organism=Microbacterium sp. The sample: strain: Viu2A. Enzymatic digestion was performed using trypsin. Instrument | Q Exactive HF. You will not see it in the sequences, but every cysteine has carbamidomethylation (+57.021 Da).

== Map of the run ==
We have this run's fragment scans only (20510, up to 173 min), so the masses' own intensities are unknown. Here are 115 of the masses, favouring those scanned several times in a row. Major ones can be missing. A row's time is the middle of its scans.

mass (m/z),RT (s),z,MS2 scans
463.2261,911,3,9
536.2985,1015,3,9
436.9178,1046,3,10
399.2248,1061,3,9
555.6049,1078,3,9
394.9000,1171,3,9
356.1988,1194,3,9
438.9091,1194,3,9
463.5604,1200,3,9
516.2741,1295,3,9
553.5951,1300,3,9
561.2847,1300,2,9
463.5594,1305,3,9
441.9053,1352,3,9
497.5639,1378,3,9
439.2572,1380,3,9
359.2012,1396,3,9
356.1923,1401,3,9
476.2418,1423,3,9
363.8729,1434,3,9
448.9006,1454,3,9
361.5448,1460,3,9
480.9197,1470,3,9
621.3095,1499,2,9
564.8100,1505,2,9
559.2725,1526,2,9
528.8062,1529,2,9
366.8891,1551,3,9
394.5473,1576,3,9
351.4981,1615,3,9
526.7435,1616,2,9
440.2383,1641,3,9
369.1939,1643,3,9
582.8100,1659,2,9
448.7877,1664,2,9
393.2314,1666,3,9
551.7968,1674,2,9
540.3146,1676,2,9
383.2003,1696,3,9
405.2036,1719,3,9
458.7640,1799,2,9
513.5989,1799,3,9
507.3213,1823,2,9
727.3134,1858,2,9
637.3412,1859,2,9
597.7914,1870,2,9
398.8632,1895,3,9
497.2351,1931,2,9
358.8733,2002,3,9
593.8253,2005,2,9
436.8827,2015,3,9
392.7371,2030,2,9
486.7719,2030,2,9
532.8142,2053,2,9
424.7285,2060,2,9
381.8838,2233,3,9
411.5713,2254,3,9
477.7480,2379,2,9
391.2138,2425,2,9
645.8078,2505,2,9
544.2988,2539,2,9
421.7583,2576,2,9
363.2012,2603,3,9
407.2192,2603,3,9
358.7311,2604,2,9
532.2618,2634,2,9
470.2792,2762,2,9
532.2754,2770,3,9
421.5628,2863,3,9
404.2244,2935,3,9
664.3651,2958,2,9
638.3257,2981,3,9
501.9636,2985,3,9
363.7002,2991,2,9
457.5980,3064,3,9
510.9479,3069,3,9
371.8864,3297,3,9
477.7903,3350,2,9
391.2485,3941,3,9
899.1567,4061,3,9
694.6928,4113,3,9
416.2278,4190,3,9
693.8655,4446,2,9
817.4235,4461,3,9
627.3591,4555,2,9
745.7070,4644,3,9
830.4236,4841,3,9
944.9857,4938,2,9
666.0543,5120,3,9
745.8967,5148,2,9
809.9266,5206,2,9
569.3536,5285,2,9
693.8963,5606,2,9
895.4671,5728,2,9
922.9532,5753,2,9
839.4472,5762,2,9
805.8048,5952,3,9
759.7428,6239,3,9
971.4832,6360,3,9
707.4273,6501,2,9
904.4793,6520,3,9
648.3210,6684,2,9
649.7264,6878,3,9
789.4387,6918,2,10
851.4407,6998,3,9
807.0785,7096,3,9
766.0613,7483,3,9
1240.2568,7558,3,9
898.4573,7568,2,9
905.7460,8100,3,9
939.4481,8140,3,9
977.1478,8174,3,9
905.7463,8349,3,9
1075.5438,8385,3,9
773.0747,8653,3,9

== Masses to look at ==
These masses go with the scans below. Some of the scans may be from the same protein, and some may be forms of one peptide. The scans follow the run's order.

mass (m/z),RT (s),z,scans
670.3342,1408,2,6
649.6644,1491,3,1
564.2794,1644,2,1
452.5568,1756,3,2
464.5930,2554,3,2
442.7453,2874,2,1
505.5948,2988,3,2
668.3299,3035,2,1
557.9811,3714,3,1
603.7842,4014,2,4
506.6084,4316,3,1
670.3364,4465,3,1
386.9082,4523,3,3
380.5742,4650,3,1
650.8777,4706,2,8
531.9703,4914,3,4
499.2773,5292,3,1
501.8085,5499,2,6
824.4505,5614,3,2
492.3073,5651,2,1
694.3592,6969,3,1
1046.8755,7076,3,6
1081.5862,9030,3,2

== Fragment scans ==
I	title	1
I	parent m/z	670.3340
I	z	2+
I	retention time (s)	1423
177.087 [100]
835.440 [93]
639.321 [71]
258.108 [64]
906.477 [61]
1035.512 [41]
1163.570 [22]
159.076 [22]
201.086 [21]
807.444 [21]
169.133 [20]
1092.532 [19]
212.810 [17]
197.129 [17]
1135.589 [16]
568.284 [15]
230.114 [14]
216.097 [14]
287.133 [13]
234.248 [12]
Plausible peptides:
- APRNEAPVAEGASA (99%)
Peak annotations: 177.087 (y2); 568.284 (b5); 639.321 (b6); 835.440 (b8); 906.477 (b9); 1035.512 (b10); 1092.532 (b11); 1163.570 (b12); 159.076 (y2-H2O); 230.114 (y3-H2O); 287.133 (y4-H2O); 807.444 (a8); 1135.589 (a12); 169.133 (int. PV-CO); 197.129 (int. PV); 201.086 (int. EA); 216.097 (int. GAS); 258.108 (int. AEG)

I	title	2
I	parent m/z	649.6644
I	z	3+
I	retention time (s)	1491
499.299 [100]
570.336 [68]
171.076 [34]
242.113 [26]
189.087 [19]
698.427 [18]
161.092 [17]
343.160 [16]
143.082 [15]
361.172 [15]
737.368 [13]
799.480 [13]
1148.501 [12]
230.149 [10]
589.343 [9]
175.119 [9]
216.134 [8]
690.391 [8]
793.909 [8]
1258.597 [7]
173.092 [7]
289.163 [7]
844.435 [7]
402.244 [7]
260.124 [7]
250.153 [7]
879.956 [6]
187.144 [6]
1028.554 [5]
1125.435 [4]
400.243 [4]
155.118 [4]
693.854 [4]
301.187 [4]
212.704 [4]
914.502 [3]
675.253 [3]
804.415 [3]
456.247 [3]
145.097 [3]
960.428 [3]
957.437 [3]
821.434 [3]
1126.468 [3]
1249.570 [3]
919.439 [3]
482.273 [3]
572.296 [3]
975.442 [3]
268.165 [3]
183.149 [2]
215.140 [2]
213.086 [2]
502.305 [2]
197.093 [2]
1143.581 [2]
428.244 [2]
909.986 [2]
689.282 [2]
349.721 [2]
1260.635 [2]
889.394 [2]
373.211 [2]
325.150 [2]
Plausible peptides:
- STATLSKDDNDTKAPLGGR (99%)
Peak annotations: 175.119 (y1); 289.163 (y3); 402.244 (y4); 499.299 (y5); 250.153 (y5++); 570.336 (y6); 698.427 (y7); 349.721 (y7++); 799.480 (y8); 400.243 (y8++); 914.502 (y9); 1028.554 (y10); 1143.581 (y11); 572.296 (y11++); 1258.597 (y12); 693.854 (y13++); 737.368 (y14++); 793.909 (y15++); 844.435 (y16++); 879.956 (y17++); 189.087 (b2); 260.124 (b3); 361.172 (b4); 804.415 (b8); 919.439 (b9); 1148.501 (b11); 1249.570 (b12); 482.273 (y5-NH3); 171.076 (b2-H2O); 242.113 (b3-H2O); 343.160 (b4-H2O); 456.247 (b5-H2O); 161.092 (a2); 145.097 (int. TA-CO); 173.092 (int. TA); 187.144 (int. TL-CO); 215.140 (int. TL); 216.134 (int. SK); 230.149 (int. TK); 268.165 (int. PLG); 301.187 (int. TKA); 373.211 (int. ATLS)

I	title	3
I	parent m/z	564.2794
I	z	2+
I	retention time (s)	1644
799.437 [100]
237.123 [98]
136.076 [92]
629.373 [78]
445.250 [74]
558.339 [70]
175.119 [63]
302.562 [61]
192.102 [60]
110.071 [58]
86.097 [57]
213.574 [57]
Plausible peptides:
- YTSM[+15.9949]ALAQAR (90%)
Peak annotations: 175.119 (y1); 445.250 (y4); 558.339 (y5); 629.373 (y6); 799.437 (y8-CH4SO); 237.123 (a2); 86.097 (L/I immonium); 136.076 (Y immonium)

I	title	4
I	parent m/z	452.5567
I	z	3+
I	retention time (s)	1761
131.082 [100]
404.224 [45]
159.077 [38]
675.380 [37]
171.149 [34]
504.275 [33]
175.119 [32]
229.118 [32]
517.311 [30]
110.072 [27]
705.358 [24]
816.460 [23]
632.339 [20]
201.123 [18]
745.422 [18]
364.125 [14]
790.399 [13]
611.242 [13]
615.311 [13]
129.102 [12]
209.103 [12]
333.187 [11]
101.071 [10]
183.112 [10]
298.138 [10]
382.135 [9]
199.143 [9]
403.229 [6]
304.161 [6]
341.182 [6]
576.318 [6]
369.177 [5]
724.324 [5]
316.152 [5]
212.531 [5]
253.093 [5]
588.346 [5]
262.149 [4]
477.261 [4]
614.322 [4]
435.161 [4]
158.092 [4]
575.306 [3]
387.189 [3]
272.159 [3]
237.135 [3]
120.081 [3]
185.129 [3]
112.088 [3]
Plausible peptides:
- SAEDHAIQTVER (99%)
Peak annotations: 175.119 (y1); 304.161 (y2); 403.229 (y3); 504.275 (y4); 632.339 (y5); 745.422 (y6); 816.460 (y7); 477.261 (y8++); 159.077 (b2); 611.242 (b6); 724.324 (b7); 158.092 (y1-NH3); 614.322 (y5-H2O); 615.311 (y5-NH3); 131.082 (a2); 183.112 (int. TV-H2O); 185.129 (int. AI); 201.123 (int. TV); 209.103 (int. HA); 253.093 (int. DH); 364.125 (int. EDH-H2O); 382.135 (int. EDH); 101.071 (Q immonium); 110.072 (H immonium); 112.088 (R-NH3 immonium)
Apparently also in the isolation window: LDSAIATGR, charge 2, m/z 452.25; its peaks: 229.118 (b2); 316.152 (b3); 333.187 (y3); 387.189 (b4); 404.224 (y4); 517.311 (y5); 588.346 (y6); 675.380 (y7); 790.399 (y8)

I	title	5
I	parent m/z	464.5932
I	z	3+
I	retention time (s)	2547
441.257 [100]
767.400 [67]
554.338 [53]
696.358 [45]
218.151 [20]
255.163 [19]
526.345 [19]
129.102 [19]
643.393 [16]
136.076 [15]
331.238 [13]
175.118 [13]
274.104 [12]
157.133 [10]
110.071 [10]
Plausible peptides:
- VRGQIAASDYLAK (99%)
Peak annotations: 218.151 (y2); 331.238 (y3); 696.358 (y6); 767.400 (y7); 441.257 (b4); 554.338 (b5); 129.102 (y1-H2O); 526.345 (a5); 274.104 (int. ASD); 136.076 (Y immonium)

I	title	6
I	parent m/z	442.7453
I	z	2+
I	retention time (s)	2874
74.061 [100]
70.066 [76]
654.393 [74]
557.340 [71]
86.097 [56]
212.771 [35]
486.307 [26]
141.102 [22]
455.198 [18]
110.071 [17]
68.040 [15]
Plausible peptides:
- [+42.0106]-STPALTPR (90%)
Peak annotations: 486.307 (y4); 557.340 (y5); 654.393 (y6); 70.066 (P immonium); 74.061 (T immonium); 86.097 (L/I immonium)

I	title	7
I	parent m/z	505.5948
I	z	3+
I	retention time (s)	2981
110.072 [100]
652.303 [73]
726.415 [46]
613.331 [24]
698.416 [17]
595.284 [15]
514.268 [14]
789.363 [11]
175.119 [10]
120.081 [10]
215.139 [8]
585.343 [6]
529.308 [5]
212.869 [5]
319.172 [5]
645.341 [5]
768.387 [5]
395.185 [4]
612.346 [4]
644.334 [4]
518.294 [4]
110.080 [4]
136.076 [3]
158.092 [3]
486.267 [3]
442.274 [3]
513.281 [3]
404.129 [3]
Plausible peptides:
- DREIVLHGFESGR (99%)
Peak annotations: 175.119 (y1); 319.172 (y3); 595.284 (y5); 652.303 (y6); 789.363 (y7); 395.185 (y7++); 514.268 (b4); 613.331 (b5); 726.415 (b6); 158.092 (y1-NH3); 486.267 (a4); 698.416 (a6); 110.072 (H immonium); 120.081 (F immonium)
Apparently also in the isolation window: RIAGDVSAVDSPIGR, charge 3, m/z 504.94; its peaks: 442.274 (y4); 513.281 (b5); 529.308 (y5); 612.346 (b6); 644.334 (y6)

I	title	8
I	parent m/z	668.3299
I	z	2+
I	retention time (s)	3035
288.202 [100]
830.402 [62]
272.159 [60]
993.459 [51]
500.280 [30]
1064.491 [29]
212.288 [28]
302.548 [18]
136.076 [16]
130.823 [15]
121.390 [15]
Plausible peptides:
- TGLAYSQDPDIR (90%)
Peak annotations: 288.202 (y2); 500.280 (y4); 830.402 (y7); 993.459 (y8); 1064.491 (y9); 272.159 (b3); 136.076 (Y immonium)

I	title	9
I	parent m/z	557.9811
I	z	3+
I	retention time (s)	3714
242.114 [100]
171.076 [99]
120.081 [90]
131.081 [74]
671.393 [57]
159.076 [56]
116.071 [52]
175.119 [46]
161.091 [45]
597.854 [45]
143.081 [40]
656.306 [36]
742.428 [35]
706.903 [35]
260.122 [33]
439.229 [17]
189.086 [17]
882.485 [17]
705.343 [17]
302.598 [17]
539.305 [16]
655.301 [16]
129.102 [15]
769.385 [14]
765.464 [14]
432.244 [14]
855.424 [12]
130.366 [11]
Plausible peptides:
- STAAFGGQGIILPQRR (90%)
Peak annotations: 175.119 (y1); 597.854 (y11++); 671.393 (y12++); 706.903 (y13++); 742.428 (y14++); 189.086 (b2); 260.122 (b3); 539.305 (y4-NH3); 765.464 (y6-NH3); 171.076 (b2-H2O); 242.114 (b3-H2O); 161.091 (a2); 143.081 (int. AA); 120.081 (F immonium)

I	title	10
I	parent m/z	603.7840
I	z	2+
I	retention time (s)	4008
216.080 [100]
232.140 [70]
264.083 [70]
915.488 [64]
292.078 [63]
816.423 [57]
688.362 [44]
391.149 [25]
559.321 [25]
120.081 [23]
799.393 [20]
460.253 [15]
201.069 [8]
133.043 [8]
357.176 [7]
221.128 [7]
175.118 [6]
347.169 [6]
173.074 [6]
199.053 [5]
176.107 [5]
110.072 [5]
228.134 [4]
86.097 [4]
Plausible peptides:
- CMVQEVLDGR (99%)
Peak annotations: 175.118 (y1); 232.140 (y2); 347.169 (y3); 460.253 (y4); 559.321 (y5); 688.362 (y6); 816.423 (y7); 915.488 (y8); 292.078 (b2); 391.149 (b3); 799.393 (y7-NH3); 133.043 (a1); 264.083 (a2); 228.134 (int. VQ); 357.176 (int. VQE); 86.097 (L/I immonium)

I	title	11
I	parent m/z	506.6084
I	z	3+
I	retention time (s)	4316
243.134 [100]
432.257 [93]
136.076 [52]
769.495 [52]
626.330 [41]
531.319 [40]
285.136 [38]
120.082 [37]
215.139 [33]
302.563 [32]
Plausible peptides:
- FHEVLPTYVSGIR (90%)
Peak annotations: 432.257 (y4); 531.319 (y5); 285.136 (b2); 626.330 (b5); 120.082 (F immonium); 136.076 (Y immonium)

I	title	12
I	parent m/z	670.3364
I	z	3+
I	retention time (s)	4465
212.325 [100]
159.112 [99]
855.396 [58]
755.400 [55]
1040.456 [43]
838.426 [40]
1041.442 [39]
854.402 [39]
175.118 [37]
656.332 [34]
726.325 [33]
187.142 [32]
Plausible peptides:
- RVDLDGVTIDAGAESYATR (90%)
Peak annotations: 175.118 (y1); 854.402 (y8); 1040.456 (y10); 656.332 (b6); 755.400 (b7); 838.426 (b8-H2O)

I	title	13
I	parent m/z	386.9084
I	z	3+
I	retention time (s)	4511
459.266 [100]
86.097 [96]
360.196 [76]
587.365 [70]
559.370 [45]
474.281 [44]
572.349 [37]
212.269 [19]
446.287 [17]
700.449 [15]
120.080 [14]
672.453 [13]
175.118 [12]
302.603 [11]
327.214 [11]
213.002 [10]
Plausible peptides:
- RGLFLLVGQR (99%)
Peak annotations: 175.118 (y1); 360.196 (y3); 459.266 (y4); 572.349 (y5); 327.214 (b3); 474.281 (b4); 587.365 (b5); 700.449 (b6); 446.287 (a4); 559.370 (a5); 672.453 (a6); 86.097 (L/I immonium); 120.080 (F immonium)

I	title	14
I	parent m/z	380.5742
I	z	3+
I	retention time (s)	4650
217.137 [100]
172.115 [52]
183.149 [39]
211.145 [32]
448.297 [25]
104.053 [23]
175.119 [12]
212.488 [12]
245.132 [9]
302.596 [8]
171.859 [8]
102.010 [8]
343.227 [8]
Plausible peptides:
- MIPLIGALRR (90%)
Peak annotations: 175.119 (y1); 343.227 (y6++); 448.297 (y8++); 245.132 (b2); 217.137 (a2); 183.149 (int. IP-CO); 211.145 (int. IP); 104.053 (M immonium)

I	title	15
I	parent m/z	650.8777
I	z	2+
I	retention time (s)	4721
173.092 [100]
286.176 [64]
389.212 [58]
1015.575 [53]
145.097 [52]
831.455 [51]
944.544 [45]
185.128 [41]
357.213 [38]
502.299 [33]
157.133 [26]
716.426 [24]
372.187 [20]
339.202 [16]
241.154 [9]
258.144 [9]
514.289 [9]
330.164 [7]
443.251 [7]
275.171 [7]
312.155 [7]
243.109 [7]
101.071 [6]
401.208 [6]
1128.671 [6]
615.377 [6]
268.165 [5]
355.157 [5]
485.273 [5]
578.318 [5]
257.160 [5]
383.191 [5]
Plausible peptides:
- TAIAIDTIINQK (99%)
Peak annotations: 275.171 (y2); 389.212 (y3); 502.299 (y4); 615.377 (y5); 716.426 (y6); 831.455 (y7); 944.544 (y8); 1015.575 (y9); 1128.671 (y10); 173.092 (b2); 286.176 (b3); 357.213 (b4); 257.160 (y2-H2O); 258.144 (y2-NH3); 372.187 (y3-NH3); 485.273 (y4-NH3); 268.165 (b3-H2O); 339.202 (b4-H2O); 145.097 (a2); 157.133 (int. AI-CO); 185.128 (int. AI); 243.109 (int. NQ); 312.155 (int. IDT-H2O); 330.164 (int. IDT); 443.251 (int. IDTI); 101.071 (Q immonium)

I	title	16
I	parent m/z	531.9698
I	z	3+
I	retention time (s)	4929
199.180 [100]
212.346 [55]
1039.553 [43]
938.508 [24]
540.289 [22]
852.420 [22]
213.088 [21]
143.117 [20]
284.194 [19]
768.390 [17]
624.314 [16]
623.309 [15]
Plausible peptides:
- LLGLSATGLVEVHER (90%)
Peak annotations: 540.289 (y4); 768.390 (y6); 938.508 (y8); 1039.553 (y9); 284.194 (b3); 199.180 (a2)

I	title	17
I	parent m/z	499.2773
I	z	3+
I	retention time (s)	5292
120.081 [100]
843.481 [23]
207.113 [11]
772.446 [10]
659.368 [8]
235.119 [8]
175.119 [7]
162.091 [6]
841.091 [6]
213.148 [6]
Plausible peptides:
- FSLAPHALWQGIR (90%)
Peak annotations: 175.119 (y1); 659.368 (y5); 772.446 (y6); 843.481 (y7); 207.113 (a2); 235.119 (int. PH); 120.081 (F immonium)

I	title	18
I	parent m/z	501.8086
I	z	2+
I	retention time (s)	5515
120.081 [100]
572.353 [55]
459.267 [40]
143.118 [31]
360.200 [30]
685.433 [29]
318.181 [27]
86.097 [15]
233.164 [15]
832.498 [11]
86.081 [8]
Compared with scan 13, the neutral mass is about 156.10 Da lighter. The peaks in common include that scan's y3, y4 and y5. Moved by the same mass: that scan's b4 to 318.181 (b3 here).
Plausible peptides:
- GLFLLVGQR (99%)
Peak annotations: 360.200 (y3); 459.267 (y4); 572.353 (y5); 685.433 (y6); 832.498 (y7); 318.181 (b3); 143.118 (a2); 86.097 (L/I immonium); 120.081 (F immonium)

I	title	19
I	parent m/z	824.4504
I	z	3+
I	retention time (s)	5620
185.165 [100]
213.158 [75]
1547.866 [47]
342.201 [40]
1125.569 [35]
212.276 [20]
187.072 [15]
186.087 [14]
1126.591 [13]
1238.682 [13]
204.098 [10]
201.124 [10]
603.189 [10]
Plausible peptides:
- VLEVMAGSHPIVLPERPEVTLQG (90%)
Peak annotations: 204.098 (y2); 1125.569 (y10); 1238.682 (y11); 1547.866 (y14); 213.158 (b2); 342.201 (b3); 186.087 (y2-H2O); 187.072 (y2-NH3); 185.165 (a2); 201.124 (int. VT)

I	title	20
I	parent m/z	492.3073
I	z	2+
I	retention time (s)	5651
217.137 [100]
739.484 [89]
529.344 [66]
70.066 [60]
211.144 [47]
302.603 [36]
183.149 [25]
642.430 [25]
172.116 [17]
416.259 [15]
Plausible peptides:
- MIPLIGALR (99%)
Peak annotations: 416.259 (y4); 529.344 (y5); 642.430 (y6); 739.484 (y7); 217.137 (a2); 183.149 (int. IP-CO); 211.144 (int. IP); 70.066 (P immonium)

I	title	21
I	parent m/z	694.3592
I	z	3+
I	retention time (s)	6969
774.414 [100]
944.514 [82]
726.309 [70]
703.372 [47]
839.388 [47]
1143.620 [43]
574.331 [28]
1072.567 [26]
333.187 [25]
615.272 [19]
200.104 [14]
Plausible peptides:
- NPEADAQLVAQGIAEQLSAR (90%)
Peak annotations: 333.187 (y3); 574.331 (y5); 703.372 (y6); 774.414 (y7); 944.514 (y9); 1072.567 (y10); 1143.620 (y11); 726.309 (b7); 839.388 (b8); 200.104 (int. AQ)

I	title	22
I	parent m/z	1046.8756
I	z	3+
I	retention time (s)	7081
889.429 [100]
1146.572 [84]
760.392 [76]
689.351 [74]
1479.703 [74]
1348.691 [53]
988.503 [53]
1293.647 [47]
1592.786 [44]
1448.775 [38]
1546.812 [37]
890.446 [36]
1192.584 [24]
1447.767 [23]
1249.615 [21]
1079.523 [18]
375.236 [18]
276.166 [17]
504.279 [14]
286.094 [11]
Plausible peptides:
- GLAQSLNEHEIGVVVLGEFTGVEAGQEVTR (99%)
Peak annotations: 276.166 (y2); 375.236 (y3); 504.279 (y4); 689.351 (y6); 760.392 (y7); 889.429 (y8); 988.503 (y9); 1146.572 (y11); 1293.647 (y12); 1479.703 (y14); 1592.786 (y15); 1079.523 (b10); 1192.584 (b11); 1249.615 (b12); 1348.691 (b13); 1447.767 (b14); 1546.812 (b15); 1448.775 (b14 iso1)

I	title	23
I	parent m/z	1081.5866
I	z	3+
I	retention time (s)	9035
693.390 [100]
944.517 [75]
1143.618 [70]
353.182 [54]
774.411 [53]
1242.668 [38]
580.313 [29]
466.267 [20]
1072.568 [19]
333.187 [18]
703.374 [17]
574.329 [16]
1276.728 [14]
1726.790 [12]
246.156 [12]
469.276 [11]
Relative to scan 21, the neutral mass is about 1161.68 Da heavier. Shared peaks include scan 21's y3, y5, y6, y7, y9, y10 and y11.
Plausible peptides:
- [-17.0265]-QIQLNILEVKNPEADAQLVAQGIAEQLSAR (90%)
Peak annotations: 246.156 (y2); 333.187 (y3); 574.329 (y5); 703.374 (y6); 774.411 (y7); 944.517 (y9); 1072.568 (y10); 1143.618 (y11); 1242.668 (y12); 353.182 (b3); 466.267 (b4); 580.313 (b5); 693.390 (b6); 1276.728 (b11); 469.276 (int. IQLN)

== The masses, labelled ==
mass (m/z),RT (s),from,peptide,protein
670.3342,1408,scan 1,APRNEAPVAEGASA,rpsC
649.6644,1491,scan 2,STATLSKDDNDTKAPLGGR,Cytochrome bc1 complex cytochrome b subunit (A0AAD3X5L8)
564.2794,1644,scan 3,YTSM[+15.9949]ALAQAR,hemB
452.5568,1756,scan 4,SAEDHAIQTVER,Acyl-CoA thioesterase 2 (A0AAD3X4U4)
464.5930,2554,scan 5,VRGQIAASDYLAK,purB
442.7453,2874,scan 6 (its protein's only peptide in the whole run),[+42.0106]-STPALTPR,hisB (rests on one peptide)
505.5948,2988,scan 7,DREIVLHGFESGR,Cytochrome bc1 complex cytochrome b subunit (A0AAD3X5L8)
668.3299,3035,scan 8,TGLAYSQDPDIR,Acyl-CoA/acyl-ACP dehydrogenase (A0AAJ5SKD5)
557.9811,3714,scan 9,STAAFGGQGIILPQRR,rlmB
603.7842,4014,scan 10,CMVQEVLDGR,sdhA
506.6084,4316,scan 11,FHEVLPTYVSGIR,Mandelate racemase/muconate lactonizing enzyme family protein (A0ACD4B9G3)
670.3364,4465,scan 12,RVDLDGVTIDAGAESYATR,Protoporphyrinogen oxidase (A0A4Y4BBJ8)
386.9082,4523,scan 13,RGLFLLVGQR,rpsO
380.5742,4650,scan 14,MIPLIGALRR,Glyceraldehyde-3-phosphate dehydrogenase (A0AAD3ZZN4)
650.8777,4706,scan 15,TAIAIDTIINQK,atpA
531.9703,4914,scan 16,LLGLSATGLVEVHER,Glyceraldehyde-3-phosphate dehydrogenase (A0AAD3ZZN4)
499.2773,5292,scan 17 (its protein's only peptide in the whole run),FSLAPHALWQGIR,nhaA (rests on one peptide)
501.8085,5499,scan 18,GLFLLVGQR,rpsO
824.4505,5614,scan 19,VLEVMAGSHPIVLPERPEVTLQG,Glyceraldehyde-3-phosphate dehydrogenase (A0AAD3ZZN4)
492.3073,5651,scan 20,MIPLIGALR,Glyceraldehyde-3-phosphate dehydrogenase (A0AAD3ZZN4)
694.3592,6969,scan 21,NPEADAQLVAQGIAEQLSAR,rpsC
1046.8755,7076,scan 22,GLAQSLNEHEIGVVVLGEFTGVEAGQEVTR,atpA
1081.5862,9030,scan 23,[-17.0265]-QIQLNILEVKNPEADAQLVAQGIAEQLSAR,rpsC

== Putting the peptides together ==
- Scans 1, 21 and 23: 3 peptides of 30S ribosomal protein S3 (rpsC, A0ACD4B4N2, Microbacterium maritypicum). These scans cover residues 102-131 and 238-251 of its 251 residues.
- Scans 2 and 7: 2 peptides of Cytochrome bc1 complex cytochrome b subunit (F6W70_10200, A0AAD3X5L8, Microbacterium maritypicum). These scans cover residues 2-20 and 451-463 of its 603 residues.
- Scans 13 and 18: 2 peptides of 30S ribosomal protein S15 (rpsO, A0ACD4B244, Microbacterium maritypicum). These scans cover residues 54-63 of its 89 residues.
- Scans 14, 16, 19 and 20: 4 peptides of Glyceraldehyde-3-phosphate dehydrogenase (F6W70_04825, A0AAD3ZZN4, Microbacterium maritypicum). These scans cover residues 21-30, 43-57 and 460-482 of its 482 residues.
- Scans 15 and 22: 2 peptides of F0F1 ATP synthase subunit alpha (atpA, A0ACD4B1R8, Microbacterium maritypicum). These scans cover residues 65-94 and 180-191 of its 546 residues.